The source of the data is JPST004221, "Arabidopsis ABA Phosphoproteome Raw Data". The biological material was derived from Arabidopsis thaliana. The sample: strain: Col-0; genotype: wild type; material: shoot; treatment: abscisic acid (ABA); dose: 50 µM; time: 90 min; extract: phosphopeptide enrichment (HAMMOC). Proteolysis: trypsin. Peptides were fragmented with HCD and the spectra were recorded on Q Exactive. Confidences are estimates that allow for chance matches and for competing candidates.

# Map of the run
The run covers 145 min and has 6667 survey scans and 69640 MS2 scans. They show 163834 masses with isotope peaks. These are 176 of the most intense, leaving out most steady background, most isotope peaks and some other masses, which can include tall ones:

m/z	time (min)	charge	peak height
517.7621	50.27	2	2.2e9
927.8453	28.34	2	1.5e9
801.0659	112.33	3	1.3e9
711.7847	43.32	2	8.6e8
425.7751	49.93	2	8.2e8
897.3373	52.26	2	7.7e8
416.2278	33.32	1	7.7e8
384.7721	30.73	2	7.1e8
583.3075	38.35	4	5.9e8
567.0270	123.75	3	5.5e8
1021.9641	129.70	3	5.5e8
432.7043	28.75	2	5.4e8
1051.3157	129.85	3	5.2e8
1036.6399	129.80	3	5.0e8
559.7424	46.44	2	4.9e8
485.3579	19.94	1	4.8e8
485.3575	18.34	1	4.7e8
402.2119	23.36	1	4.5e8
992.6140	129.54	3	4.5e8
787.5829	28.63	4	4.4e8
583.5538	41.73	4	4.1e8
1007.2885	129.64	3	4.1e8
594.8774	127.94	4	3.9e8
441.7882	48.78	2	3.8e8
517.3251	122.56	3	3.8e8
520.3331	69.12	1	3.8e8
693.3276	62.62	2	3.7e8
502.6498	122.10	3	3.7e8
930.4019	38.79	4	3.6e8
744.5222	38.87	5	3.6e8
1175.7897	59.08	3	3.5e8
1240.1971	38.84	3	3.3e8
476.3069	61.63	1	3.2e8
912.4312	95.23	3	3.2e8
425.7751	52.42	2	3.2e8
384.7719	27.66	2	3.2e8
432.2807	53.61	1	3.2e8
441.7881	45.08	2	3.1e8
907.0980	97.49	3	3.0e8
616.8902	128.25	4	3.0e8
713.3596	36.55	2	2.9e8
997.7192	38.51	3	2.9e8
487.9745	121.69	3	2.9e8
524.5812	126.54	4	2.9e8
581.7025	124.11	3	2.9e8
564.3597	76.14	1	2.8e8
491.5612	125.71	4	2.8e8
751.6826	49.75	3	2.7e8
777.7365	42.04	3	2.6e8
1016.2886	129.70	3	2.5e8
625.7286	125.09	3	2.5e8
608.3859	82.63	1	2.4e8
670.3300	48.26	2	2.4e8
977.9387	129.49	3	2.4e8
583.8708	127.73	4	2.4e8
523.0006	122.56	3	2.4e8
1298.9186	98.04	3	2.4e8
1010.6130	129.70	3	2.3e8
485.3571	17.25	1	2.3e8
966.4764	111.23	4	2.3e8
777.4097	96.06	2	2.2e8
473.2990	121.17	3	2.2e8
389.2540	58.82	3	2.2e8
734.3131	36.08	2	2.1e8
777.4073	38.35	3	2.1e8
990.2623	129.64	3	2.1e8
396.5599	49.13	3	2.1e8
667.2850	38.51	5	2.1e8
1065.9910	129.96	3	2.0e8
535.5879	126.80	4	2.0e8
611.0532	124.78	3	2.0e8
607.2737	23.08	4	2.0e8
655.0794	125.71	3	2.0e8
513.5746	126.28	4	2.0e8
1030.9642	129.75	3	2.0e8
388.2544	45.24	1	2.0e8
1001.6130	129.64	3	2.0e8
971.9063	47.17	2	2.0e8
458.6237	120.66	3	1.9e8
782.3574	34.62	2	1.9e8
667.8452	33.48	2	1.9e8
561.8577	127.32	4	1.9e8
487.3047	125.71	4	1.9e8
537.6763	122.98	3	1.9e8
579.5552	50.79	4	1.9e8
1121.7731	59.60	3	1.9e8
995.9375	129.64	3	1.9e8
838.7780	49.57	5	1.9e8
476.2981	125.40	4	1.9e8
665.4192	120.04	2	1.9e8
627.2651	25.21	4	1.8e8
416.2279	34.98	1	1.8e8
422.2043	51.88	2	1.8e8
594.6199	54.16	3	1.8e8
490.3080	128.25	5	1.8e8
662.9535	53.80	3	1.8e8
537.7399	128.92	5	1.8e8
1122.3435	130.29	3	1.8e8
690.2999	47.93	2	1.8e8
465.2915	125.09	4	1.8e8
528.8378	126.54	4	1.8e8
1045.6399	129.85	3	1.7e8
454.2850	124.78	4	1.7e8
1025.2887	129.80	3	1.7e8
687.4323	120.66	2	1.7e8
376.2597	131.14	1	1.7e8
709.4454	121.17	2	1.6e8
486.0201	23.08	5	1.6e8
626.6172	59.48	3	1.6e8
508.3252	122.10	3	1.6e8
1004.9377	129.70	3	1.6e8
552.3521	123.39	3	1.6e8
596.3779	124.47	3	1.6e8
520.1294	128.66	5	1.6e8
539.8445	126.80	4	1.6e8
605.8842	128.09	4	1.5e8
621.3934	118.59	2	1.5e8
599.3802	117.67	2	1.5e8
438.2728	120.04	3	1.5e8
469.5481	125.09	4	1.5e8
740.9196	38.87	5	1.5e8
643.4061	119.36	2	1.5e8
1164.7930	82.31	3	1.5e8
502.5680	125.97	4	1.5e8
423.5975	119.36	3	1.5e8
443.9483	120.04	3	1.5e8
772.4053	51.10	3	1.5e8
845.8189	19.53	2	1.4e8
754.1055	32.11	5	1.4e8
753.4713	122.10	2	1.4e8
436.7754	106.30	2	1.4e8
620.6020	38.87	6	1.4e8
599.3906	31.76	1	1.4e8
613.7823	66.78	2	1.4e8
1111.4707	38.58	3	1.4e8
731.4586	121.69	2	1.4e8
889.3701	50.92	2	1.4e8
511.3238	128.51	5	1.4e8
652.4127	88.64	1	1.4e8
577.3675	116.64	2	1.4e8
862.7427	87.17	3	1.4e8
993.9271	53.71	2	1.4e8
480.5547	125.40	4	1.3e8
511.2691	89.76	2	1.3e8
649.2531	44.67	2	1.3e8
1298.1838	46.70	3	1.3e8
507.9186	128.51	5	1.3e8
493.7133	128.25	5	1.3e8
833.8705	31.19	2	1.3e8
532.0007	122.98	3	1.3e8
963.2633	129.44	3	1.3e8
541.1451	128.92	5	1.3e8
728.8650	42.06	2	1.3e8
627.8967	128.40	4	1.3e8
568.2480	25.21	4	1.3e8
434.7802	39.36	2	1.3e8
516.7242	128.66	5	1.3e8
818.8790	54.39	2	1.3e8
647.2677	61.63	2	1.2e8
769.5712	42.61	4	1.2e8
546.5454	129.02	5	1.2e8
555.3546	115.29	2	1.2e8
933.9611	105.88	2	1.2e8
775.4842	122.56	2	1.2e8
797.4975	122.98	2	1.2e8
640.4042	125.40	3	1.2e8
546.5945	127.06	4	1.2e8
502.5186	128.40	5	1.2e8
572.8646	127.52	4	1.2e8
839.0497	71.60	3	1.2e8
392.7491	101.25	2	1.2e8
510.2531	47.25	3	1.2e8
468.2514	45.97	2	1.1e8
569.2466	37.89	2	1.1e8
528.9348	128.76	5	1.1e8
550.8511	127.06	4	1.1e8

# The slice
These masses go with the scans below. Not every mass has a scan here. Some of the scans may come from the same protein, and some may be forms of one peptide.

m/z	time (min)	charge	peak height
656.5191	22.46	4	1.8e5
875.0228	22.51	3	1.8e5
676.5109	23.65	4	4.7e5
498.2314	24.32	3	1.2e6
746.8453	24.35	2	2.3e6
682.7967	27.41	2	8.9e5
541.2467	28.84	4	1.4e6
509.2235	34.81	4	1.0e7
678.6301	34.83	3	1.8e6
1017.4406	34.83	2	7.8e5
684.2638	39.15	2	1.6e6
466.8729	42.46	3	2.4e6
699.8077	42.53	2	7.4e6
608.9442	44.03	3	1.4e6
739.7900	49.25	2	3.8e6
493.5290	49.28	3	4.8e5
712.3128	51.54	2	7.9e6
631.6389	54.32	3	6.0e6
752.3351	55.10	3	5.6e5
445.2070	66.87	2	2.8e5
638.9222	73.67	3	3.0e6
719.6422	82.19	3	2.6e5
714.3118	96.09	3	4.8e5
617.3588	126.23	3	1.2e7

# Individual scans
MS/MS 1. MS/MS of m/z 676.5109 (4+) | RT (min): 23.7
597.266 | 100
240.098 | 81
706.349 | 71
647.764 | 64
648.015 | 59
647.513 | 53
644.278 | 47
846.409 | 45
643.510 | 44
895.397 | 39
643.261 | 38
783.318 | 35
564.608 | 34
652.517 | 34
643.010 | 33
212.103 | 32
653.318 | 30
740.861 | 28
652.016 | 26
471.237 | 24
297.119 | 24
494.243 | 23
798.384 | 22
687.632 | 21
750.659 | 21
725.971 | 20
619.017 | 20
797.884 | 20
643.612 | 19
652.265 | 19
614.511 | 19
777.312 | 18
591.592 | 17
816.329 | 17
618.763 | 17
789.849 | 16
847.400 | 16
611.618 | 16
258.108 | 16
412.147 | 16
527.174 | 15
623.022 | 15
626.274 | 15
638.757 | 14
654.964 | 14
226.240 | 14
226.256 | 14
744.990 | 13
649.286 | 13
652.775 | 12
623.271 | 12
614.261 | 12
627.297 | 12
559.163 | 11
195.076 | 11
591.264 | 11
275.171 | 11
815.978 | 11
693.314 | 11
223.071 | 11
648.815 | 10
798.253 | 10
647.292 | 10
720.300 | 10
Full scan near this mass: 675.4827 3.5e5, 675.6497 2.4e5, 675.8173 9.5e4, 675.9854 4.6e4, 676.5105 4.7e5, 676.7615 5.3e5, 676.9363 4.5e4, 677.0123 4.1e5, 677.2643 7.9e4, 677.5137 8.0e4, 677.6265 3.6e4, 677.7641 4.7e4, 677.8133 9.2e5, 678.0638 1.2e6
Rank 1: EQGDDDSS[Phospho]PNS[Phospho]PNDRTESSHLQK
How sure: 65%
Could also be: EQGDDDS[Phospho]SPNS[Phospho]PNDRTESSHLQK 10%; EQGDDDSS[Phospho]PNSPNDRTESS[Phospho]HLQK 5%; EQGDDDSS[Phospho]PNSPNDRTES[Phospho]SHLQK 5%
The fragments leave the site open.
Assigned peaks (best match): 240.098 is b2-H2O | 258.108 is b2 | 275.171 is y2 | 297.119 is b3-H2O | 412.147 is b4-H2O | 471.237 is y12 3+ | 527.174 is b5-H2O | 597.266 is y15 3+ | 648.815 is y11-H2O 2+ | 652.016 is precursor-H3PO4 4+ | 652.265 is precursor-H3PO4 4+ 13C | 652.517 is precursor-H3PO4 4+ 13C2 | 706.349 is y12 2+ | 740.861 is y13-H3PO4 2+ | 789.849 is y13 2+ | 797.884 is y14-H3PO4 2+ | 798.384 is y14-H3PO4 2+ 13C | 815.978 is y21 3+ | 846.409 is y15-H3PO4 2+ | 895.397 is y15 2+

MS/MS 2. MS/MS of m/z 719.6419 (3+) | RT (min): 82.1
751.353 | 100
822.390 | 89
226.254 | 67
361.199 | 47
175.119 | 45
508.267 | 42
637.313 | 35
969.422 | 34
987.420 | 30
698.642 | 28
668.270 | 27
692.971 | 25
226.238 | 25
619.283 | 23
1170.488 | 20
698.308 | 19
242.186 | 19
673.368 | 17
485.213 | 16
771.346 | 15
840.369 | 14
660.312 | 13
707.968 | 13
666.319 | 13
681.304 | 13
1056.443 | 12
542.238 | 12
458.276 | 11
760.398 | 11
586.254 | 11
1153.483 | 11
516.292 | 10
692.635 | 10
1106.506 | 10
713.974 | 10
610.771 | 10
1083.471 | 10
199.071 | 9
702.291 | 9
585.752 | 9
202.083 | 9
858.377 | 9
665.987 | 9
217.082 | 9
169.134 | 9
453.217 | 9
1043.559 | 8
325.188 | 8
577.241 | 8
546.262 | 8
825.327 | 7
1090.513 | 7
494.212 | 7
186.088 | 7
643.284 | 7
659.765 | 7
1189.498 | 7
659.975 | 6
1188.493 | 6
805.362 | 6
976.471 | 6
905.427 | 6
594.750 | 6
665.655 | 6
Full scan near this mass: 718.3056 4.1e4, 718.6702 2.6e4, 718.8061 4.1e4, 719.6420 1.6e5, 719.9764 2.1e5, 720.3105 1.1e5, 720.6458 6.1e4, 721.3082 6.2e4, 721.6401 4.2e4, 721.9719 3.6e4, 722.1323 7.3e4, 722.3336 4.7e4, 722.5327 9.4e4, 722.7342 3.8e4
Rank 1: KLS[Phospho]FSQSESNM[Oxidation]ANEFWR
How sure: 70%
Could also be: KLSFS[Phospho]QSESNM[Oxidation]ANEFWR 25%
The fragments leave the site open.
Assigned peaks (best match): 175.119 is y1 | 186.088 is int AN | 199.071 is int SE-H2O | 202.083 is int SN | 217.082 is int SE | 242.186 is b2 | 361.199 is y2 | 453.217 is y7-CH4SO 2+ | 458.276 is b4-H3PO4 | 485.213 is y7 2+ | 494.212 is b8 2+ | 508.267 is y3 | 542.238 is y8 2+ | 577.241 is y9-NH3 2+ | 585.752 is y9 2+ | 586.254 is y9 2+ 13C | 594.750 is b10 2+ | 619.283 is b11-H3PO4 2+ | 637.313 is y4 | 643.284 is b5 | 668.270 is b11 2+ | 673.368 is b6-H3PO4 | 698.308 is precursor-CH4SO 3+ | 698.642 is precursor-CH4SO 3+ 13C | 713.974 is precursor-NH3 3+ | 751.353 is y5 | 760.398 is b7-H3PO4 | 771.346 is b6 | 805.362 is y6-NH3 | 822.390 is y6 | 825.327 is b14 2+ | 840.369 is b7-H2O | 858.377 is b7 | 905.427 is y7-CH4SO | 969.422 is y7 | 976.471 is b9-H3PO4 | 987.420 is b8 | 1056.443 is b9-H2O | 1083.471 is y8 | 1090.513 is b10-H3PO4 | 1106.506 is y9-CH4SO | 1153.483 is y9-NH3 | 1170.488 is y9 | 1188.493 is b10 | 1189.498 is b10 13C

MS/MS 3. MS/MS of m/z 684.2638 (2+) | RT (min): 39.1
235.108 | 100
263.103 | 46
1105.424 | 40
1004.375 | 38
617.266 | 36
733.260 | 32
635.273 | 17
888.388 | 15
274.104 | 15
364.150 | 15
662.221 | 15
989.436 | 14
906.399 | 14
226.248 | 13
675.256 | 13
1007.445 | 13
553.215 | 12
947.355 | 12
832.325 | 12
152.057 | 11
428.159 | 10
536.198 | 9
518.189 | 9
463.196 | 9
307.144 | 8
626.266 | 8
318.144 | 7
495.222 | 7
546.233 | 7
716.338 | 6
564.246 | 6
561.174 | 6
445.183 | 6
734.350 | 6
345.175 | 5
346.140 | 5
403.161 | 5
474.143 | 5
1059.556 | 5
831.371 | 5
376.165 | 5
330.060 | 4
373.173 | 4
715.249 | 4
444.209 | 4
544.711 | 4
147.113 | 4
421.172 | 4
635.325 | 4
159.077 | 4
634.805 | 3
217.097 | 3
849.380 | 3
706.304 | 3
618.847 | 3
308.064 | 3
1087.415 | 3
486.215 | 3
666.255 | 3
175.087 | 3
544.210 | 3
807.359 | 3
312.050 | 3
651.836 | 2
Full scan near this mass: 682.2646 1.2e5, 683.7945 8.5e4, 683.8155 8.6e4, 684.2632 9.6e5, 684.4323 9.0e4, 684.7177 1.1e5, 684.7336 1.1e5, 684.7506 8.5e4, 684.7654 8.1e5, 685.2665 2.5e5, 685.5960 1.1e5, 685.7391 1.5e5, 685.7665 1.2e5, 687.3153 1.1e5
Rank 1: DFTGDVATSS[Phospho]C[Carbamidomethyl]K
How sure: 98%
Assigned peaks: 147.113 is y1 | 159.077 is int TG | 235.108 is a2 | 263.103 is b2 | 274.104 is int TGD | 307.144 is y2 | 318.144 is y6-H3PO4 2+ | 346.140 is b3-H2O | 364.150 is b3 | 373.173 is int TGDV | 376.165 is y3-H3PO4 | 403.161 is b4-H2O | 421.172 is b4 | 463.196 is y4-H3PO4 | 474.143 is y3 | 518.189 is b5-H2O | 536.198 is b5 | 544.210 is y10-H2O 2+ | 553.215 is y10 2+ | 561.174 is y4 | 564.246 is y5-H3PO4 | 635.273 is b6 | 662.221 is y5 | 675.256 is precursor-H2O 2+ | 706.304 is b7 | 715.249 is y6-H2O | 733.260 is y6 | 734.350 is y7-H3PO4 | 807.359 is b8 | 832.325 is y7 | 849.380 is y8-H3PO4 | 906.399 is y9-H3PO4 | 947.355 is y8 | 1004.375 is y9 | 1007.445 is y10-H3PO4 | 1087.415 is y10-H2O | 1105.424 is y10

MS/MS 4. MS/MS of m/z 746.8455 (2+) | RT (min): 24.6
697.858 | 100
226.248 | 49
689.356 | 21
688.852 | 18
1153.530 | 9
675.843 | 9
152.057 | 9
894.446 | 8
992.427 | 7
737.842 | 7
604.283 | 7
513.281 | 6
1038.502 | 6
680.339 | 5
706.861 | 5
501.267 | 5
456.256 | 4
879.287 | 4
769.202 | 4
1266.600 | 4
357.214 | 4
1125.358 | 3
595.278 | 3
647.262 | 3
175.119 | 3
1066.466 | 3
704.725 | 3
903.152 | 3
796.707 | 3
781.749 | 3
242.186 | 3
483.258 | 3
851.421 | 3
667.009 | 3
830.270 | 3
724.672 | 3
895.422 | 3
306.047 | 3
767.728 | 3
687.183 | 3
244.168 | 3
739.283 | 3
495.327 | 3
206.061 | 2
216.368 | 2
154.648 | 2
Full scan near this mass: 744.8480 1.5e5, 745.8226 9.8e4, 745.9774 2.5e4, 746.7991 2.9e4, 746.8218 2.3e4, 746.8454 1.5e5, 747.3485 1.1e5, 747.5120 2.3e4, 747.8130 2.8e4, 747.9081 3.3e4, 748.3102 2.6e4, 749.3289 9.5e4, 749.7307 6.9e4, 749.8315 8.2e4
Rank 1: KLDGSPNTS[Phospho]GPPSR
How sure: 75%
Could also be: KLDGSPNT[Phospho]SGPPSR 25%
The fragments leave the site open.
Assigned peaks (best match): 175.119 is y1 | 242.186 is b2 | 357.214 is b3 | 456.256 is y4 | 483.258 is b5-H2O | 501.267 is b5 | 513.281 is y5 | 697.858 is precursor-H3PO4 2+ | 737.842 is precursor-H2O 2+ | 894.446 is y9-H3PO4 | 992.427 is y9 | 1038.502 is y11-H3PO4 | 1153.530 is y12-H3PO4 | 1266.600 is y13-H3PO4

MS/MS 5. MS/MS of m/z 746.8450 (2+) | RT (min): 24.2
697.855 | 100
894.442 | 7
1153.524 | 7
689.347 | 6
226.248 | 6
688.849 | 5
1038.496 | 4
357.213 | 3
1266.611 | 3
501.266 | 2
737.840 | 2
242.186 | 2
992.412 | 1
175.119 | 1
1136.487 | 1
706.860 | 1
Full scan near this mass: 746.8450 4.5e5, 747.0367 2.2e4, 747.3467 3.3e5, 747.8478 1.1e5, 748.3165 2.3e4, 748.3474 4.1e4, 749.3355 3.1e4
Rank 1: KLDGSPNTSGPPS[Phospho]R
How sure: 35%
Could also be: KLDGSPNTS[Phospho]GPPSR 35%; KLDGSPNT[Phospho]SGPPSR 15%
The fragments leave the site open.
Assigned peaks (best match): 175.119 is y1 | 242.186 is b2 | 357.213 is b3 | 501.266 is b5 | 697.855 is precursor-H3PO4 2+ | 737.840 is precursor-H2O 2+ | 894.442 is y9-H3PO4 | 992.412 is y9 | 1038.496 is y11-H3PO4 | 1153.524 is y12-H3PO4 | 1266.611 is y13-H3PO4

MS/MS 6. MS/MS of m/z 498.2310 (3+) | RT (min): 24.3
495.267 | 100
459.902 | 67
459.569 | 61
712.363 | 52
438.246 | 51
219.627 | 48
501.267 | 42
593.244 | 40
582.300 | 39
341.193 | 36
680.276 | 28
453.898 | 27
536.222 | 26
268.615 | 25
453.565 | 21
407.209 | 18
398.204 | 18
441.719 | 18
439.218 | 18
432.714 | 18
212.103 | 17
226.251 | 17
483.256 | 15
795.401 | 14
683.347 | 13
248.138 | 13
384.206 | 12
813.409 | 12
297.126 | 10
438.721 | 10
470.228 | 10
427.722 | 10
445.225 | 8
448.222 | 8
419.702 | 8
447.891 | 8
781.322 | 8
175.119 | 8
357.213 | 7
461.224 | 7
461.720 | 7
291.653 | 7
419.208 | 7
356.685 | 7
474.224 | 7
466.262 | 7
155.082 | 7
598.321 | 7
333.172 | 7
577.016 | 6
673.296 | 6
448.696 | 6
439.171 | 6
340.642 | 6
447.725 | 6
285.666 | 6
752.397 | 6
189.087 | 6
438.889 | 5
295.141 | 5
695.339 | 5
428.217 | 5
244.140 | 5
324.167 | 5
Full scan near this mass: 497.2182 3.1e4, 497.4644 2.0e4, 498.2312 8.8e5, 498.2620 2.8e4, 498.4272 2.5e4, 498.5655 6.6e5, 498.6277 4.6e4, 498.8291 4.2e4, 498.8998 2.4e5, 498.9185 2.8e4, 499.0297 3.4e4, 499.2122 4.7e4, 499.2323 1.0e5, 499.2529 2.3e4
Rank 1: KLDGSPNTSGPPS[Phospho]R
How sure: 99%
Assigned peaks: 155.082 is int GP | 175.119 is y1 | 189.087 is int TS | 212.103 is int PN | 219.627 is y4-H3PO4 2+ | 244.140 is y2-H3PO4 | 248.138 is y5-H3PO4 2+ | 268.615 is y4 2+ | 291.653 is y6-H3PO4 2+ | 297.126 is y5 2+ | 340.642 is y6 2+ | 341.193 is y3-H3PO4 | 356.685 is b7 2+ | 357.213 is b3 | 398.204 is b8-H2O 2+ | 407.209 is b8 2+ | 438.246 is y4-H3PO4 | 439.171 is y3 | 441.719 is b9-H2O 2+ | 447.725 is y9-H3PO4 2+ | 470.228 is b10-H2O 2+ | 483.256 is b5-H2O | 495.267 is y5-H3PO4 | 501.267 is b5 | 536.222 is y4 | 582.300 is y6-H3PO4 | 593.244 is y5 | 598.321 is b6 | 680.276 is y6 | 683.347 is y7-H3PO4 | 695.339 is b7-NH3 | 712.363 is b7 | 781.322 is y7 | 795.401 is b8-H2O | 813.409 is b8

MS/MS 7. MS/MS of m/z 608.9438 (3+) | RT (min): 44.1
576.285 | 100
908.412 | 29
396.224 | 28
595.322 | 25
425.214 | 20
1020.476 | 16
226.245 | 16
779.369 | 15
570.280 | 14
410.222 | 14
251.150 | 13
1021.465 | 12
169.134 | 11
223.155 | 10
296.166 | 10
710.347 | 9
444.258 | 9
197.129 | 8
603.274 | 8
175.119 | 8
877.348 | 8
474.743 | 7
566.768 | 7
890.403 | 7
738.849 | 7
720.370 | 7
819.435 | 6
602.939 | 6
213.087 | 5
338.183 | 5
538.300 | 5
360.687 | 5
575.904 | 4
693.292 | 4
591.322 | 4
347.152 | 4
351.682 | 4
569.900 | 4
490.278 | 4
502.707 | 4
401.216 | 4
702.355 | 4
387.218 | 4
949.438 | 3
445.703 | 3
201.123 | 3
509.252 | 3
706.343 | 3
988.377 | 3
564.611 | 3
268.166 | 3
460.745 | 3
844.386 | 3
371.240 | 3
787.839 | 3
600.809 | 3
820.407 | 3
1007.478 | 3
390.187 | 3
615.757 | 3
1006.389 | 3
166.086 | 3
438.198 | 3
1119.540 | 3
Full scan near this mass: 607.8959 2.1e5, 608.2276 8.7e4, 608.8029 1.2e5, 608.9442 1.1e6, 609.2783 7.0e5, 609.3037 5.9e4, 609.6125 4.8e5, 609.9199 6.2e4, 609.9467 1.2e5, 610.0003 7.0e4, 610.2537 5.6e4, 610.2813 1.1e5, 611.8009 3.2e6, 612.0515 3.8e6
Rank 1: HIKPDEVES[Phospho]DGISYR
How sure: 99%
Assigned peaks: 175.119 is y1 | 201.123 is int IS | 213.087 is int PD | 223.155 is a2 | 251.150 is b2 | 296.166 is b5 2+ | 338.183 is y2 | 351.682 is b6-H2O 2+ | 360.687 is b6 2+ | 390.187 is y7-H3PO4 2+ | 401.216 is b7-H2O 2+ | 410.222 is b7 2+ | 425.214 is y3 | 474.743 is b8 2+ | 509.252 is b9-H3PO4 2+ | 538.300 is y4 | 566.768 is b10-H3PO4 2+ | 576.285 is precursor-H3PO4 3+ | 591.322 is b5 | 595.322 is y5 | 602.939 is precursor-H2O 3+ | 603.274 is precursor-NH3 3+ | 615.757 is b10 2+ | 702.355 is b6-H2O | 710.347 is y6 | 720.370 is b6 | 738.849 is y13-H3PO4 2+ | 779.369 is y7-H3PO4 | 787.839 is y13 2+ | 819.435 is b7 | 844.386 is y14 2+ | 877.348 is y7 | 908.412 is y8-H3PO4 | 988.377 is y8-H2O | 1006.389 is y8 | 1007.478 is y9-H3PO4

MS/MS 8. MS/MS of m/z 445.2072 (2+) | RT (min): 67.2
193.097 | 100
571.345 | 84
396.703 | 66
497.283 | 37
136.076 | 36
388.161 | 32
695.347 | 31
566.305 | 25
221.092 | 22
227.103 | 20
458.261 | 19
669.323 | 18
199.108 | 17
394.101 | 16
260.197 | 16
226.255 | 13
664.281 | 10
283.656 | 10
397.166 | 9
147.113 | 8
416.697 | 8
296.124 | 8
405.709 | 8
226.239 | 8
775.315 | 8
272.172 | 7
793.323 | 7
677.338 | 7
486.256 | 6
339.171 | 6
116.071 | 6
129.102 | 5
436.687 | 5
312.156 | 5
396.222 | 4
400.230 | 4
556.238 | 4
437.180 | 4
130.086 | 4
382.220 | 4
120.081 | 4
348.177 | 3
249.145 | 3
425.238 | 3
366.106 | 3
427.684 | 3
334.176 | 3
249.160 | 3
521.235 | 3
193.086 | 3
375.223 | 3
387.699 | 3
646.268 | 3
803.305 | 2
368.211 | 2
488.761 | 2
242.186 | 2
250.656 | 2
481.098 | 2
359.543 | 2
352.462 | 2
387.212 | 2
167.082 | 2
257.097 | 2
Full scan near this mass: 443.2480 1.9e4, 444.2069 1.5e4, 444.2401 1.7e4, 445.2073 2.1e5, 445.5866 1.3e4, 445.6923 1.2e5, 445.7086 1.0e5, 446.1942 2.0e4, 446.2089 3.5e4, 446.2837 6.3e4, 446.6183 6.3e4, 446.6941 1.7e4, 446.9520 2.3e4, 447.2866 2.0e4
Rank 1: GYLT[Phospho]DLK
How sure: 99%
Assigned peaks: 129.102 is y1-H2O | 130.086 is y1-NH3 | 136.076 is imm(Y) | 147.113 is y1 | 193.097 is a2 | 221.092 is b2 | 242.186 is y2-H2O | 260.197 is y2 | 334.176 is b3 | 375.223 is y3 | 396.222 is precursor-H3PO4 2+ | 416.697 is y6 2+ | 458.261 is y4-H3PO4 | 556.238 is y4 | 571.345 is y5-H3PO4 | 669.323 is y5

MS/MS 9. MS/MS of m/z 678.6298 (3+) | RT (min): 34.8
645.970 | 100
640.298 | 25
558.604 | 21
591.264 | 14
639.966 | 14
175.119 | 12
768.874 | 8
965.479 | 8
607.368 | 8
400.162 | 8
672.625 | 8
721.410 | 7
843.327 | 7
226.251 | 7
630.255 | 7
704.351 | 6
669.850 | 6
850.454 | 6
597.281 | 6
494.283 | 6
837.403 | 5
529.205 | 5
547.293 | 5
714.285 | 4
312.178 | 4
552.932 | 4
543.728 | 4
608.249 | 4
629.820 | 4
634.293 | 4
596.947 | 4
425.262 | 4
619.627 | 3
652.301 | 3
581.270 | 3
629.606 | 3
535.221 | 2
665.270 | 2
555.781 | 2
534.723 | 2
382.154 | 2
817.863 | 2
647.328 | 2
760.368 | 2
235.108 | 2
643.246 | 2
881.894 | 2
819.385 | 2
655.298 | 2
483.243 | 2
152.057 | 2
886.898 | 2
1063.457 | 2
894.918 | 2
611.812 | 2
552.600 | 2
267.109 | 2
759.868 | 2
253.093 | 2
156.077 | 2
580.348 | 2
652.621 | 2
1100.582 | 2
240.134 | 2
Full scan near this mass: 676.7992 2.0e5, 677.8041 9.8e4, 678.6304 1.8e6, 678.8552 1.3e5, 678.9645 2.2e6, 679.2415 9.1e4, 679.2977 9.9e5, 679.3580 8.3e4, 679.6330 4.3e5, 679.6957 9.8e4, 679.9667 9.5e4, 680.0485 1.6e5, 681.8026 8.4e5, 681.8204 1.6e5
Rank 1: FDHENAEKDENLS[Phospho]LHR
How sure: 99%
Assigned peaks: 175.119 is y1 | 235.108 is a2 | 253.093 is int DH | 267.109 is int HE | 312.178 is y2 | 382.154 is b3-H2O | 400.162 is b3 | 425.262 is y3 | 483.243 is y8-H3PO4 2+ | 494.283 is y4-H3PO4 | 529.205 is b4 | 534.723 is b9-H2O 2+ | 535.221 is b9-H2O 2+ 13C | 543.728 is b9 2+ | 547.293 is y9-H3PO4 2+ | 591.264 is y14 3+ | 607.368 is y5-H3PO4 | 608.249 is b10 2+ | 611.812 is y10-H3PO4 2+ | 629.606 is y15 3+ | 643.246 is b5 | 645.970 is precursor-H3PO4 3+ | 647.328 is y11-H3PO4 2+ | 665.270 is b11 2+ | 672.625 is precursor-H2O 3+ | 704.351 is y12-H3PO4 2+ | 714.285 is b6 | 721.410 is y6-H3PO4 | 768.874 is y13-H3PO4 2+ | 817.863 is y13 2+ | 819.385 is y6 | 837.403 is y14-H3PO4 2+ | 843.327 is b7 | 850.454 is y7-H3PO4 | 894.918 is y15-H3PO4 2+ | 965.479 is y8-H3PO4 | 1063.457 is y8

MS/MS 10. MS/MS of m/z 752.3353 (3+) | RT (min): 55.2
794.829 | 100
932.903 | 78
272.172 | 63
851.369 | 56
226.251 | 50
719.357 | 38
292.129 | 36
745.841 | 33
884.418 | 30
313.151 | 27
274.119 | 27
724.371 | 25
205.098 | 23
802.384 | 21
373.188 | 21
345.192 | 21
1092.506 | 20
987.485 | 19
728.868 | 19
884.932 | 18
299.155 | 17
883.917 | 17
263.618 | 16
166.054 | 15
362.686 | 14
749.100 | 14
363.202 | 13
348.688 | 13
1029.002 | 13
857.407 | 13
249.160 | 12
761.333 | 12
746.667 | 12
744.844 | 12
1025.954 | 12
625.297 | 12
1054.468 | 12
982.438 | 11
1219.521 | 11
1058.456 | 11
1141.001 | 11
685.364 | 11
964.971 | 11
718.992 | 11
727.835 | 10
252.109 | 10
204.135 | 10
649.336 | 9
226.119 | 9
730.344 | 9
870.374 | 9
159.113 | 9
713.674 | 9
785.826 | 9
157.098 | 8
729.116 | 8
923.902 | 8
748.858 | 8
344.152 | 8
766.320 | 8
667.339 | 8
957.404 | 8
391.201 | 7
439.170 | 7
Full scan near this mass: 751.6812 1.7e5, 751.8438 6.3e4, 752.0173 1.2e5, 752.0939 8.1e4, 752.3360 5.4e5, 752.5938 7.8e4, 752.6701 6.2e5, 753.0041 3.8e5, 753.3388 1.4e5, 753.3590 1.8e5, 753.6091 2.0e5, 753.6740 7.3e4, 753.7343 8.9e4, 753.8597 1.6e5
Rank 1: FGSVYLGSQEETSSTKDS[Phospho]PR
How sure: 98%
Assigned peaks: 205.098 is b2 | 272.172 is y2 | 274.119 is b3-H2O | 292.129 is b3 | 363.202 is a4 | 373.188 is b4-H2O | 391.201 is b4 | 439.170 is y3 | 649.336 is b6-H2O | 667.339 is b6 | 685.364 is y6-H3PO4 | 724.371 is b7 | 745.841 is y14-H3PO4 2+ | 746.667 is precursor-NH3 3+ | 766.320 is y13 2+ | 785.826 is y14-H2O 2+ | 794.829 is y14 2+ | 802.384 is y15-H3PO4 2+ | 851.369 is y15 2+ | 870.374 is y7 | 883.917 is y16-H3PO4 2+ | 884.418 is y16-H3PO4 2+ 13C | 923.902 is y16-H2O 2+ | 932.903 is y16 2+ | 957.404 is y8 | 982.438 is y17 2+ | 1025.954 is y18 2+ | 1054.468 is y19 2+ | 1058.456 is y9

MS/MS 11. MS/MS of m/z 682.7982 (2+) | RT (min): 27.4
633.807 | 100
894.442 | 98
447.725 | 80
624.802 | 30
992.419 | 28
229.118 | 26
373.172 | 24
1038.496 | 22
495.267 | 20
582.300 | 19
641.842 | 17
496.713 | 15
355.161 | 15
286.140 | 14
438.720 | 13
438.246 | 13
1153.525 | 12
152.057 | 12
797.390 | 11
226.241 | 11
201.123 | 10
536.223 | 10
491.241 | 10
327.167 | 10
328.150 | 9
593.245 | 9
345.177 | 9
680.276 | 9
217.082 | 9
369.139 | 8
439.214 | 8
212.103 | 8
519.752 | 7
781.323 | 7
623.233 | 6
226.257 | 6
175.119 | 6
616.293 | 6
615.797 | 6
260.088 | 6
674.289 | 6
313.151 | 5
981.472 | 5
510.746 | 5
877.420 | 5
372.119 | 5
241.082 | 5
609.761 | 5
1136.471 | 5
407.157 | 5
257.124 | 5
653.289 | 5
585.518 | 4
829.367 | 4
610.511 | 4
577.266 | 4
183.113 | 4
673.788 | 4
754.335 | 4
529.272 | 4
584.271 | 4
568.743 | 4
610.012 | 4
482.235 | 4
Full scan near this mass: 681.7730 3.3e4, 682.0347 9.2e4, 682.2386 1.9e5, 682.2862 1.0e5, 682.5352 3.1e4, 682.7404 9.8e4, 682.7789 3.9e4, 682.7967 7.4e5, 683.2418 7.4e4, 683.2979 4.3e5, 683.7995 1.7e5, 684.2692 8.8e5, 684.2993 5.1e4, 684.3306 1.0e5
Against scan 6, this peptide measures about 128.09 Da lighter. The peaks in common include that scan's y1, y4, y5, y6 and y7. Shifted by that mass: that scan's b3 to 229.118 (b2 here), b5 to 373.172 (b4 here), b7 to 584.271 (b6 here).
Rank 1: LDGSPNTSGPPS[Phospho]R
How sure: 99%
Assigned peaks: 175.119 is y1 | 201.123 is a2 | 212.103 is int PN | 229.118 is b2 | 260.088 is int DGS | 286.140 is b3 | 313.151 is int PNT | 345.177 is a4 | 355.161 is b4-H2O | 373.172 is b4 | 438.246 is y4-H3PO4 | 447.725 is y9-H3PO4 2+ | 491.241 is y10-H3PO4 2+ | 495.267 is y5-H3PO4 | 496.713 is y9 2+ | 519.752 is y11-H3PO4 2+ | 536.223 is y4 | 568.743 is y11 2+ | 577.266 is y12-H3PO4 2+ | 582.300 is y6-H3PO4 | 584.271 is b6 | 593.245 is y5 | 633.807 is precursor-H3PO4 2+ | 673.788 is precursor-H2O 2+ | 674.289 is precursor-NH3 2+ | 680.276 is y6 | 754.335 is b8-H2O | 781.323 is y7 | 797.390 is y8-H3PO4 | 829.367 is b9 | 894.442 is y9-H3PO4 | 981.472 is y10-H3PO4 | 992.419 is y9 | 1038.496 is y11-H3PO4 | 1136.471 is y11 | 1153.525 is y12-H3PO4

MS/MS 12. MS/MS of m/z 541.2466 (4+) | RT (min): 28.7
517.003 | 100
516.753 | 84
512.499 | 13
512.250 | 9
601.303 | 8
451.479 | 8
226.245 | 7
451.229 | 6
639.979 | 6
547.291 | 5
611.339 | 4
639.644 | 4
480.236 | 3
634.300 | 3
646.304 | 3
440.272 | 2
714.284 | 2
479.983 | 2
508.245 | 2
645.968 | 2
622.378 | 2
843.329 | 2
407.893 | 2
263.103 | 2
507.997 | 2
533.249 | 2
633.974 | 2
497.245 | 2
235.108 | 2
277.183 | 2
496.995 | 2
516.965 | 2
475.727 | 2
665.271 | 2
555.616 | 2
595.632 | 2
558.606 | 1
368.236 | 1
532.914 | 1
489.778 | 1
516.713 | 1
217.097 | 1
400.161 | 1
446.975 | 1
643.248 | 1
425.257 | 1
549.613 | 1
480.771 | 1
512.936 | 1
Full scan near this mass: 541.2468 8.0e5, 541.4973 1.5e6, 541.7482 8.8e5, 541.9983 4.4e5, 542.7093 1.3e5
Relative to scan 9, this peptide measures about 128.09 Da heavier. The peaks in common include that scan's b3, b5, b6, b7 and b11 2+. Moved by the same mass: that scan's y2 to 440.272 (y3 here).
Rank 1: FDHENAEKDENLS[Phospho]LHRK
How sure: 99%
Assigned peaks: 235.108 is a2 | 263.103 is b2 | 277.183 is y4 2+ | 368.236 is y6-H3PO4 2+ | 400.161 is b3 | 425.257 is y7-H3PO4 2+ | 440.272 is y3 | 475.727 is y15 4+ | 489.778 is y8-H3PO4 2+ | 516.753 is precursor-H3PO4 4+ | 517.003 is precursor-H3PO4 4+ 13C | 547.291 is y9-H3PO4 2+ | 611.339 is y10-H3PO4 2+ | 622.378 is y5-H3PO4 | 643.248 is b5 | 665.271 is b11 2+ | 714.284 is b6 | 843.329 is b7

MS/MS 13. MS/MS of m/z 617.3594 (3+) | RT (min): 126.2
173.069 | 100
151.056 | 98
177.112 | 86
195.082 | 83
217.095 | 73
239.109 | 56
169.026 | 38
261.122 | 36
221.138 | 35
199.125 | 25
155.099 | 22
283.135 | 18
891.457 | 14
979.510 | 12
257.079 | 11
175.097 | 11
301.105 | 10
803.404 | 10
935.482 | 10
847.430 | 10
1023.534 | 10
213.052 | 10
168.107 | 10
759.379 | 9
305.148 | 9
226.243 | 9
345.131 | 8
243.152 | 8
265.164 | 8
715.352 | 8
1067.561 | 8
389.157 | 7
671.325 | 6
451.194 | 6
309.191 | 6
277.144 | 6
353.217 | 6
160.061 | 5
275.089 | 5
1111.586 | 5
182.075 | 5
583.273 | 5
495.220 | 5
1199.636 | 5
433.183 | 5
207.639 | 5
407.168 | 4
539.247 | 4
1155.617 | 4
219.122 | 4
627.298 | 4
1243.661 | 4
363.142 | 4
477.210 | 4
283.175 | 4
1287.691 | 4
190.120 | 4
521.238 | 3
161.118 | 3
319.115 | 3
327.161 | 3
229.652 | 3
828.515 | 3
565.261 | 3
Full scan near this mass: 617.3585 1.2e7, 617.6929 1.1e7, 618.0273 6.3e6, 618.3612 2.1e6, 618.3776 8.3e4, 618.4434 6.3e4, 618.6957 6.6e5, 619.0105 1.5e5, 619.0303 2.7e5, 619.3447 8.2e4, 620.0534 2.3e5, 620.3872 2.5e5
Rank 1: unassigned

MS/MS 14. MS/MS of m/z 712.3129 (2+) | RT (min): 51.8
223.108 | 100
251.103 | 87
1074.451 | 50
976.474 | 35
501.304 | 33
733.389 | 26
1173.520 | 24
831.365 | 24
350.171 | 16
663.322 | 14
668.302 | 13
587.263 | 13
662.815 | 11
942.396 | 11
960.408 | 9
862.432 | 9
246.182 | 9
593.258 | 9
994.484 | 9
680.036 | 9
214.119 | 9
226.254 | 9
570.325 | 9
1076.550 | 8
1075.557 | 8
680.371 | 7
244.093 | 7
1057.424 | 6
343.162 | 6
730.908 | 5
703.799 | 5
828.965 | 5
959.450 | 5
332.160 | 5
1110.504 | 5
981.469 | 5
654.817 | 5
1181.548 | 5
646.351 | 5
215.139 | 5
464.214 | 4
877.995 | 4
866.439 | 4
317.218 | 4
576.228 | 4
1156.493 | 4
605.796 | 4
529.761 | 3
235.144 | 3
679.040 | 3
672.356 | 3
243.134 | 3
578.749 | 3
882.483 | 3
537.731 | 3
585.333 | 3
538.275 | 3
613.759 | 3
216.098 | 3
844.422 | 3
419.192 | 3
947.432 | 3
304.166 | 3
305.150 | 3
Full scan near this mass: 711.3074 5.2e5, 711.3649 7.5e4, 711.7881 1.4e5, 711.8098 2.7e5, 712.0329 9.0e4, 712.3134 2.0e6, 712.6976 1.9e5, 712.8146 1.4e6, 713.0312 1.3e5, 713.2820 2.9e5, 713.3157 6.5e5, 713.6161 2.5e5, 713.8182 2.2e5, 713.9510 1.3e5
Rank 1: SYVNEYS[Phospho]PSAVK
How sure: 99%
Assigned peaks: 214.119 is int VN | 216.098 is int NE-CO | 223.108 is a2 | 244.093 is int NE | 246.182 is y2 | 251.103 is b2 | 317.218 is y3 | 332.160 is b3-H2O | 343.162 is int VNE | 350.171 is b3 | 464.214 is b4 | 501.304 is y5 | 537.731 is y9 2+ | 538.275 is y10-H3PO4 2+ | 570.325 is y6-H3PO4 | 576.228 is b5-NH3 | 578.749 is y10-NH3 2+ | 587.263 is y10 2+ | 593.258 is b5 | 663.322 is precursor-H3PO4 2+ | 668.302 is y6 | 703.799 is precursor-NH3 2+ | 733.389 is y7-H3PO4 | 831.365 is y7 | 862.432 is y8-H3PO4 | 942.396 is y8-H2O | 960.408 is y8 | 976.474 is y9-H3PO4 | 1057.424 is y9-NH3 | 1074.451 is y9 | 1156.493 is y10-NH3 | 1173.520 is y10

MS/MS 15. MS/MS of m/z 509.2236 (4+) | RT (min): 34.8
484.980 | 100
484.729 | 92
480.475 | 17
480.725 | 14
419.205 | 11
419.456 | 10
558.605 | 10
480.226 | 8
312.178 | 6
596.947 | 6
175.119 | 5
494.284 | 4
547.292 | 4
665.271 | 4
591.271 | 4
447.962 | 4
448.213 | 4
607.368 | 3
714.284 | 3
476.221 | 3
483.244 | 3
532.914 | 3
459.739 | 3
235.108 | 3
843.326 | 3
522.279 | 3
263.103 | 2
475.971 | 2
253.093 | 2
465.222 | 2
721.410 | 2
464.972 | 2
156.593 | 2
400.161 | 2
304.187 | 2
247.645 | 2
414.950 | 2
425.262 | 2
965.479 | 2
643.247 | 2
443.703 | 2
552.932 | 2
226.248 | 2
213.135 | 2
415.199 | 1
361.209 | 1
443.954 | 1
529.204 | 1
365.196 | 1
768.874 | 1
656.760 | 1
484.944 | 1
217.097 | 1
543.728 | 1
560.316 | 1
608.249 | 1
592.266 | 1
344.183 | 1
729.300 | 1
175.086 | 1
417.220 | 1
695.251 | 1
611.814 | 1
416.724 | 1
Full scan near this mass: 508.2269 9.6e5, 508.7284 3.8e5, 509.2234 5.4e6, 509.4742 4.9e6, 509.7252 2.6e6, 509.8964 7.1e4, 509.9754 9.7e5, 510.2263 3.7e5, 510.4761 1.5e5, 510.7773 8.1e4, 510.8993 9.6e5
Same neutral mass as scan 9, at another charge and at about the same time. The peaks in common include that scan's b6, b7, b9 2+, b10 2+, b11 2+, y1, y2 and y3.
Rank 1: FDHENAEKDENLS[Phospho]LHR
How sure: 99%
Assigned peaks: 156.593 is y2 2+ | 175.119 is y1 | 213.135 is y3 2+ | 235.108 is a2 | 247.645 is y4-H3PO4 2+ | 253.093 is int DH | 263.103 is b2 | 304.187 is y5-H3PO4 2+ | 312.178 is y2 | 361.209 is y6-H3PO4 2+ | 400.161 is b3 | 425.262 is y3 | 483.244 is y8-H3PO4 2+ | 484.729 is precursor-H3PO4 4+ | 484.980 is precursor-H3PO4 4+ 13C | 494.284 is y4-H3PO4 | 529.204 is b4 | 543.728 is b9 2+ | 547.292 is y9-H3PO4 2+ | 592.266 is y4 | 607.368 is y5-H3PO4 | 608.249 is b10 2+ | 611.814 is y10-H3PO4 2+ | 643.247 is b5 | 656.760 is b11-NH3 2+ | 665.271 is b11 2+ | 714.284 is b6 | 721.410 is y6-H3PO4 | 768.874 is y13-H3PO4 2+ | 843.326 is b7 | 965.479 is y8-H3PO4

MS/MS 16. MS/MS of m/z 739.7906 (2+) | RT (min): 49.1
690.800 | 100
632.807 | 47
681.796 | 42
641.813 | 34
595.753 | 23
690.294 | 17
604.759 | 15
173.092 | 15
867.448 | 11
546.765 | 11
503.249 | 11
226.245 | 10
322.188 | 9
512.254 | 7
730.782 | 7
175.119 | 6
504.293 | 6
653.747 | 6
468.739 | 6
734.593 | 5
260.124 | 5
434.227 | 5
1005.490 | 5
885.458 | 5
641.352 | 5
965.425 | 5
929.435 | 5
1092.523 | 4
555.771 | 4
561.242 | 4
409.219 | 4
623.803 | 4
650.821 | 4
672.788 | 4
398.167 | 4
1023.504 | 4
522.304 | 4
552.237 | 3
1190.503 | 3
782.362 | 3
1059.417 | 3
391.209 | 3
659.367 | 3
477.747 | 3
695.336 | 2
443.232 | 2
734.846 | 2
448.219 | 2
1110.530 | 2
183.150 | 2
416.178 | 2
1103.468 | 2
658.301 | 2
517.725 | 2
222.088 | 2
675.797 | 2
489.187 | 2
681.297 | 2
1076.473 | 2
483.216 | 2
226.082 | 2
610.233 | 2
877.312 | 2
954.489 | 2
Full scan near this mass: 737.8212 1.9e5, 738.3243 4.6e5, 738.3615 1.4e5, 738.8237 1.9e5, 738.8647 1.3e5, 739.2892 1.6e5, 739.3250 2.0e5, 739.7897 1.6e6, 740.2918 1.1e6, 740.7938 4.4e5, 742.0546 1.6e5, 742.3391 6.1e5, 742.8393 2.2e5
Rank 1: TASS[Phospho]SPEHLS[Phospho]FR
How sure: 70%
Could also be: TASSS[Phospho]PEHLS[Phospho]FR 25%
The fragments leave the site open.
Assigned peaks (best match): 173.092 is b2 | 175.119 is y1 | 260.124 is b3 | 322.188 is y2 | 391.209 is y3-H3PO4 | 416.178 is b5-H3PO4 | 434.227 is y7-H3PO4 2+ | 477.747 is y8-H3PO4 2+ | 483.216 is y7 2+ | 489.187 is y3 | 504.293 is y4-H3PO4 | 517.725 is y8-H2O 2+ | 561.242 is y9-H3PO4 2+ | 604.759 is y10-H3PO4 2+ | 610.233 is y9 2+ | 641.352 is y5-H3PO4 | 653.747 is y10 2+ | 690.800 is precursor-H3PO4 2+ | 730.782 is precursor-H2O 2+ | 867.448 is y7-H3PO4 | 877.312 is b8 | 954.489 is y8-H3PO4 | 965.425 is y7 | 1059.417 is b10-H3PO4

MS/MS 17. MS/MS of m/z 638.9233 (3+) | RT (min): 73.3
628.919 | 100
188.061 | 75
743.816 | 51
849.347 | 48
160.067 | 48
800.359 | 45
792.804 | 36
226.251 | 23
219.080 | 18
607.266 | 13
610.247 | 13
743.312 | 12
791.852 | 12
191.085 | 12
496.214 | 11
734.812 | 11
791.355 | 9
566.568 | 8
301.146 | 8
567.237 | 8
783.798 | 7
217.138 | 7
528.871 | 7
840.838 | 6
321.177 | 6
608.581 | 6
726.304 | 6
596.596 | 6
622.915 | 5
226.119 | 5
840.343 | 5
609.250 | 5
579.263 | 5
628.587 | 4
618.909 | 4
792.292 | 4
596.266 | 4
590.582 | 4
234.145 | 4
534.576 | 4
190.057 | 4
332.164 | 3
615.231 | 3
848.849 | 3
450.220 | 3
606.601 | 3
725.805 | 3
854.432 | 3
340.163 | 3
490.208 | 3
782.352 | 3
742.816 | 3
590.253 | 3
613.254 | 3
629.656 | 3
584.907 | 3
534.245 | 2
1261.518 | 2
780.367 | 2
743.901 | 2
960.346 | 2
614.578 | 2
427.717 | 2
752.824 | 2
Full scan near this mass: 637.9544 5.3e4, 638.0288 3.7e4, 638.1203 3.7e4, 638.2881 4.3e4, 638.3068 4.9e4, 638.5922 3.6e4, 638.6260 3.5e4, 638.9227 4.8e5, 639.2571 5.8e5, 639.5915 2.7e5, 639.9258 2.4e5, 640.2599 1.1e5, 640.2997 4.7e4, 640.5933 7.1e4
Rank 1: no reliable match

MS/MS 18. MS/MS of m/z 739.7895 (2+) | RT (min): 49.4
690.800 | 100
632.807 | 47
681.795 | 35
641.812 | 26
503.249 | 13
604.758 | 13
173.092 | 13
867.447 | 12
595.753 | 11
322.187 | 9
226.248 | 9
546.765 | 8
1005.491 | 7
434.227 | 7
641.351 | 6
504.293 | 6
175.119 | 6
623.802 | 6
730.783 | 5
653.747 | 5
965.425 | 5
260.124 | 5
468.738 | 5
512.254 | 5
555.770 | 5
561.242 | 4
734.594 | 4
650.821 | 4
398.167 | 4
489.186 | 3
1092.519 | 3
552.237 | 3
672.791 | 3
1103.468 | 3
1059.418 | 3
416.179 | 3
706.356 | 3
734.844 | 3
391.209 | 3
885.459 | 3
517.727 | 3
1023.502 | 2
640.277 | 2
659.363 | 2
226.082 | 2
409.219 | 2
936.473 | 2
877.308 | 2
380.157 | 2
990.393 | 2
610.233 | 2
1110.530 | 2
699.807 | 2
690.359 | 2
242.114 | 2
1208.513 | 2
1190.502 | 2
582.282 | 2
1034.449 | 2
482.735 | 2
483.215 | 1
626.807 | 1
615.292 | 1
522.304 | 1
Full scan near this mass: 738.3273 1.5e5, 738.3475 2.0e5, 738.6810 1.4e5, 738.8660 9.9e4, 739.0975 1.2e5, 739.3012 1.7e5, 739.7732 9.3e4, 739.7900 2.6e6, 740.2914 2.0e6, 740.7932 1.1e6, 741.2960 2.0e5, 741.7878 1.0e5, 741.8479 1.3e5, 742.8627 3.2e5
Rank 1: TASSS[Phospho]PEHLS[Phospho]FR
How sure: 99%
Assigned peaks: 173.092 is b2 | 175.119 is y1 | 242.114 is b3-H2O | 260.124 is b3 | 322.187 is y2 | 391.209 is y3-H3PO4 | 416.179 is b5-H3PO4 | 434.227 is y7-H3PO4 2+ | 483.215 is y7 2+ | 489.186 is y3 | 504.293 is y4-H3PO4 | 517.727 is y8-H3PO4 2+ | 561.242 is y9-H3PO4 2+ | 604.758 is y10-H3PO4 2+ | 610.233 is y9 2+ | 640.277 is y11-H3PO4 2+ | 641.351 is y5-H3PO4 | 653.747 is y10 2+ | 690.800 is precursor-H3PO4 2+ | 730.783 is precursor-H2O 2+ | 867.447 is y7-H3PO4 | 877.308 is b8 | 965.425 is y7 | 990.393 is b9 | 1034.449 is y8-H3PO4 | 1059.418 is b10-H3PO4 | 1208.513 is y10-H3PO4

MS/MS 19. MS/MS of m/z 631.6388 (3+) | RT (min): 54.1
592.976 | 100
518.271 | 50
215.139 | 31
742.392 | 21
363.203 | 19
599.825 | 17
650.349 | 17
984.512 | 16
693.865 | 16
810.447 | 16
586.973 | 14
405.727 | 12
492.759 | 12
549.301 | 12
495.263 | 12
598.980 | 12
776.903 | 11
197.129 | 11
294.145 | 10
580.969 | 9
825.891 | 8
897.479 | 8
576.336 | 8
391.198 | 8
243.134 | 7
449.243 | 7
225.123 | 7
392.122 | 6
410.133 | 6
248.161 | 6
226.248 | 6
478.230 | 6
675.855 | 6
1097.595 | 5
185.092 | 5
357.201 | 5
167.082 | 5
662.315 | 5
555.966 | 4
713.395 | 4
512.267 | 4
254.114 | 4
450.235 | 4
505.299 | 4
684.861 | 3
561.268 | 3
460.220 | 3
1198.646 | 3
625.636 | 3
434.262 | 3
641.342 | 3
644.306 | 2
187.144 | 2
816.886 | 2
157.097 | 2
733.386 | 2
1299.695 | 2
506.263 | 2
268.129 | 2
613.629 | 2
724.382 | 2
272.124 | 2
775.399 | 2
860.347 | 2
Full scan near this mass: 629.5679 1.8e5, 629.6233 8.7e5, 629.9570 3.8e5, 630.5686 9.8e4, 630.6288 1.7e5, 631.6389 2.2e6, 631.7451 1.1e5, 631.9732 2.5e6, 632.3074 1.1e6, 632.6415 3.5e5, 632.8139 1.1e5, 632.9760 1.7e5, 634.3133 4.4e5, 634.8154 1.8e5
Rank 1: EIS[Phospho]PSTTLSSPHAASVTK
How sure: 99%
Assigned peaks: 157.097 is int PS-CO | 167.082 is int PS-H2O | 185.092 is int PS | 215.139 is a2 | 225.123 is b2-H2O | 243.134 is b2 | 248.161 is y2 | 254.114 is int SSP-H2O | 272.124 is int SSP | 357.201 is y7 2+ | 392.122 is b3-H2O | 405.727 is y8 2+ | 410.133 is b3 | 434.262 is y4 | 449.243 is y9 2+ | 492.759 is y10 2+ | 495.263 is y15 3+ | 505.299 is y5 | 549.301 is y11 2+ | 576.336 is y6 | 598.980 is precursor-H3PO4 3+ | 599.825 is y12 2+ | 625.636 is precursor-H2O 3+ | 641.342 is y13-H2O 2+ | 650.349 is y13 2+ | 684.861 is y14-H2O 2+ | 693.865 is y14 2+ | 713.395 is y7 | 733.386 is y15-H2O 2+ | 742.392 is y15 2+ | 776.903 is y16-H3PO4 2+ | 810.447 is y8 | 816.886 is y16-H2O 2+ | 825.891 is y16 2+ | 897.479 is y9 | 984.512 is y10 | 1097.595 is y11 | 1198.646 is y12 | 1299.695 is y13

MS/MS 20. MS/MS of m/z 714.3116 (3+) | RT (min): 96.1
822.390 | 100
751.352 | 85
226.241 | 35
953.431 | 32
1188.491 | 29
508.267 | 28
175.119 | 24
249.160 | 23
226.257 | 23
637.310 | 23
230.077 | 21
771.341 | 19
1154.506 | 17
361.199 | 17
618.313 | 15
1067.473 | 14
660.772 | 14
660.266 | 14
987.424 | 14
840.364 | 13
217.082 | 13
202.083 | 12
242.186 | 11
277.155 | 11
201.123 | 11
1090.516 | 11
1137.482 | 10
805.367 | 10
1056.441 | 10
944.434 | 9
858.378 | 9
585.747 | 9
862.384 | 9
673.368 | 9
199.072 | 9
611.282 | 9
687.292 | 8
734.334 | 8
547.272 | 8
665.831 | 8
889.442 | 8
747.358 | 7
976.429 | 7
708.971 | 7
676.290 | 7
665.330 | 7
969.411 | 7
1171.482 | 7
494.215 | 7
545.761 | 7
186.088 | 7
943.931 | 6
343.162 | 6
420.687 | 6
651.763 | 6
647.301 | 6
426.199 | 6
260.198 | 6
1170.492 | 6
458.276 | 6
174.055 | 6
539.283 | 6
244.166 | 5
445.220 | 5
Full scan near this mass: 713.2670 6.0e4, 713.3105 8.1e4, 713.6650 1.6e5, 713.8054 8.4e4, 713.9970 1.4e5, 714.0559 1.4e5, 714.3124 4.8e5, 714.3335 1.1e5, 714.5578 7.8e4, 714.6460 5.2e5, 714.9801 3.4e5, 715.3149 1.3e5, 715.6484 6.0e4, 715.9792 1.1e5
Rank 1: KLS[Phospho]FSQSESNMANEFWR
How sure: 60%
Could also be: KLSFS[Phospho]QSESNMANEFWR 35%
The fragments leave the site open.
Assigned peaks (best match): 175.119 is y1 | 186.088 is int AN | 199.072 is int SE-H2O | 202.083 is int SN | 217.082 is int SE | 242.186 is b2 | 361.199 is y2 | 420.687 is b7-H2O 2+ | 445.220 is b8-H3PO4 2+ | 458.276 is b4-H3PO4 | 494.215 is b8 2+ | 508.267 is y3 | 545.761 is b10-H3PO4 2+ | 585.747 is b10-H2O 2+ | 611.282 is b11-H3PO4 2+ | 637.310 is y4 | 651.763 is b11-NH3 2+ | 660.266 is b11 2+ | 660.772 is b11 2+ 13C | 673.368 is b6-H3PO4 | 751.352 is y5 | 771.341 is b6 | 805.367 is y6-NH3 | 822.390 is y6 | 840.364 is b7-H2O | 858.378 is b7 | 889.442 is b8-H3PO4 | 953.431 is y7 | 969.411 is b8-H2O | 987.424 is b8 | 1056.441 is b9-H2O | 1067.473 is y8 | 1090.516 is b10-H3PO4 | 1137.482 is y9-NH3 | 1154.506 is y9 | 1170.492 is b10-H2O | 1188.491 is b10

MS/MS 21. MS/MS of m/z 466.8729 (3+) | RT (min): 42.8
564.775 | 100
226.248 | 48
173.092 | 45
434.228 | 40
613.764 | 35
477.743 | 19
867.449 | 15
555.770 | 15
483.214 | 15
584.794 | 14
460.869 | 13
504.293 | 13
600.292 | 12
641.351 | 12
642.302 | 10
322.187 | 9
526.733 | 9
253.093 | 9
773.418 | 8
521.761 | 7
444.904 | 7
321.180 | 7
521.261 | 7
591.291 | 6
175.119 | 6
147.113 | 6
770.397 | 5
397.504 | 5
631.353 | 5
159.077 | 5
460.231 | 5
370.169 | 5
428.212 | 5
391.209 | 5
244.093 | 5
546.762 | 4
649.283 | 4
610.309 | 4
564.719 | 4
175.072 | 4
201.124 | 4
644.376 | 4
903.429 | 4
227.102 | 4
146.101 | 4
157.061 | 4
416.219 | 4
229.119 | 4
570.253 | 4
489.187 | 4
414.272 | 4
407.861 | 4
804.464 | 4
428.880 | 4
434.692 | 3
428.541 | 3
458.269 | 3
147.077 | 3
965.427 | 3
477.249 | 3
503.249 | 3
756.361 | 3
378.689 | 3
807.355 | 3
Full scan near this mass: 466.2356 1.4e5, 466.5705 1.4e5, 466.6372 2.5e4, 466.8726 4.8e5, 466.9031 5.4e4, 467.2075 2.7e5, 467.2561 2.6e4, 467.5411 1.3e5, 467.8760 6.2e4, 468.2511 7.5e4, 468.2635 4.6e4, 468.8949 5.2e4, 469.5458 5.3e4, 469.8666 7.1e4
Relative to scan 18, this peptide measures about 79.97 Da lighter. The peaks in common include scan 18's b2, y1, y2, y3, y7 and y7 2+. Moved by the same mass, divided by the ion's charge: that scan's y9 2+ to 570.253, y10 2+ to 613.764.
Rank 1: TASSSPEHLS[Phospho]FR
How sure: 99%
Assigned peaks: 147.077 is int SS-CO | 157.061 is int SS-H2O | 159.077 is int AS | 173.092 is b2 | 175.072 is int SS | 175.119 is y1 | 227.102 is int PE | 321.180 is y5-H3PO4 2+ | 322.187 is y2 | 370.169 is y5 2+ | 391.209 is y3-H3PO4 | 434.228 is y7-H3PO4 2+ | 434.692 is y6 2+ | 460.869 is precursor-H2O 3+ | 477.249 is int PEHL | 477.743 is y8-H3PO4 2+ | 483.214 is y7 2+ | 489.187 is y3 | 504.293 is y4-H3PO4 | 521.261 is y9-H3PO4 2+ | 521.761 is y9-H3PO4 2+ 13C | 526.733 is y8 2+ | 564.775 is y10-H3PO4 2+ | 570.253 is y9 2+ | 600.292 is y11-H3PO4 2+ | 613.764 is y10 2+ | 641.351 is y5-H3PO4 | 649.283 is y11 2+ | 770.397 is y6-H3PO4 | 867.449 is y7-H3PO4 | 965.427 is y7

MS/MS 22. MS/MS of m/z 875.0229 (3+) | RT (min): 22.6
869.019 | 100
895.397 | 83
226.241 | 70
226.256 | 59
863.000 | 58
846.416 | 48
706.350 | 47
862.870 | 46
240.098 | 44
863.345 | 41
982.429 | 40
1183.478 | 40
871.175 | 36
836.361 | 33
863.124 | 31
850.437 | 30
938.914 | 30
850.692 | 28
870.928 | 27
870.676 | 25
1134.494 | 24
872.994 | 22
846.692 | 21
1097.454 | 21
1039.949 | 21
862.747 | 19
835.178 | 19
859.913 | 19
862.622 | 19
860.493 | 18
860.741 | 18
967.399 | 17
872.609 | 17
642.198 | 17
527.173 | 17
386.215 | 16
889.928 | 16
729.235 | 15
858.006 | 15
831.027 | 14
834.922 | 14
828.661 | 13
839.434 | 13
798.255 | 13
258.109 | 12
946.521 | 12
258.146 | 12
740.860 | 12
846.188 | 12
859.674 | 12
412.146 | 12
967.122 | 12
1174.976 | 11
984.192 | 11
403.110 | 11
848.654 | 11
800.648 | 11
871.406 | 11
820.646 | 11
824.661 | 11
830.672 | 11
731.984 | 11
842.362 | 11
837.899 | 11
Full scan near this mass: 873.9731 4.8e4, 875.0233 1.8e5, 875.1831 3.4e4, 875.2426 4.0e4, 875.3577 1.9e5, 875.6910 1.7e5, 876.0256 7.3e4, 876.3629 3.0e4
Rank 1: EQGDDDSSPNS[Phospho]PNDRTESSHLQK
How sure: 85%
Assigned peaks: 240.098 is b2-H2O | 258.109 is b2 | 258.146 is y2-NH3 | 403.110 is int GDDD | 412.146 is b4-H2O | 527.173 is b5-H2O | 642.198 is b6-H2O | 706.350 is y12 2+ | 729.235 is b7-H2O | 740.860 is y13-H3PO4 2+ | 842.362 is precursor-H3PO4 3+ | 846.416 is y15-H3PO4 2+ | 869.019 is precursor-H2O 3+ | 889.928 is y16-H3PO4 2+ | 895.397 is y15 2+ | 938.914 is y16 2+ | 982.429 is y17 2+ | 1039.949 is y18 2+ | 1097.454 is y19 2+ | 1134.494 is y21-H3PO4 2+ | 1174.976 is y21-NH3 2+ | 1183.478 is y21 2+

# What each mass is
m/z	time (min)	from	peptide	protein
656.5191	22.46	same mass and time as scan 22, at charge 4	EQGDDDSSPNS[Phospho]PNDRTESSHLQK	F14P22.230
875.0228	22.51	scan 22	EQGDDDSSPNS[Phospho]PNDRTESSHLQK	F14P22.230
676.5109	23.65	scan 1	EQGDDDSS[Phospho]PNS[Phospho]PNDRTESSHLQK (site uncertain)	F14P22.230
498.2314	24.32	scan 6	KLDGSPNTSGPPS[Phospho]R	F14P22.230
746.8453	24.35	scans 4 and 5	KLDGSPNTS[Phospho]GPPSR (site uncertain)	F14P22.230
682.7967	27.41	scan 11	LDGSPNTSGPPS[Phospho]R	F14P22.230
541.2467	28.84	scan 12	FDHENAEKDENLS[Phospho]LHRK	F14P22.230
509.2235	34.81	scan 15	FDHENAEKDENLS[Phospho]LHR	F14P22.230
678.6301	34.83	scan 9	FDHENAEKDENLS[Phospho]LHR	F14P22.230
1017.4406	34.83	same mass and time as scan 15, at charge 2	FDHENAEKDENLS[Phospho]LHR	F14P22.230
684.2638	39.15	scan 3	DFTGDVATSS[Phospho]C[Carbamidomethyl]K	F14P22.230
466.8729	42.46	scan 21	TASSSPEHLS[Phospho]FR	F14P22.230
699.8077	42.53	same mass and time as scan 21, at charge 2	TASSSPEHLS[Phospho]FR	F14P22.230
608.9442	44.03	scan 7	HIKPDEVES[Phospho]DGISYR	ASHH2
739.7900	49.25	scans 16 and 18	TASSS[Phospho]PEHLS[Phospho]FR	F14P22.230
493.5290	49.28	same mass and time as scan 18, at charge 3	TASSS[Phospho]PEHLS[Phospho]FR	F14P22.230
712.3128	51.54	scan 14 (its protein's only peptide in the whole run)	SYVNEYS[Phospho]PSAVK	RLK902 (rests on one peptide)
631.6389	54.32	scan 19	EIS[Phospho]PSTTLSSPHAASVTK	PDP2
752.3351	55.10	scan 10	FGSVYLGSQEETSSTKDS[Phospho]PR	F14P22.230
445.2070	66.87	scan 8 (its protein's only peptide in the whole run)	GYLT[Phospho]DLK	STA1 (rests on one peptide)
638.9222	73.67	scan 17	no label	-
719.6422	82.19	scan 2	KLS[Phospho]FSQSESNM[Oxidation]ANEFWR (site uncertain)	F14P22.230
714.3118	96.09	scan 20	KLS[Phospho]FSQSESNMANEFWR (site uncertain)	F14P22.230
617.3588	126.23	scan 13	probably a PEG-type polymer or detergent, in a series with steps of C2H4O	-

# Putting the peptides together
- Scans 1, 2, 3, 4, 5, 6, 9, 10, 11, 12, 15, 16, 18, 20, 21 and 22: 9 peptides of Uncharacterized protein F14P22.230 (F14P22.230, Q9M2F3). These scans cover residues 29-48, 292-321, 334-350, 362-373, 389-400 and 446-468 of its 816 residues.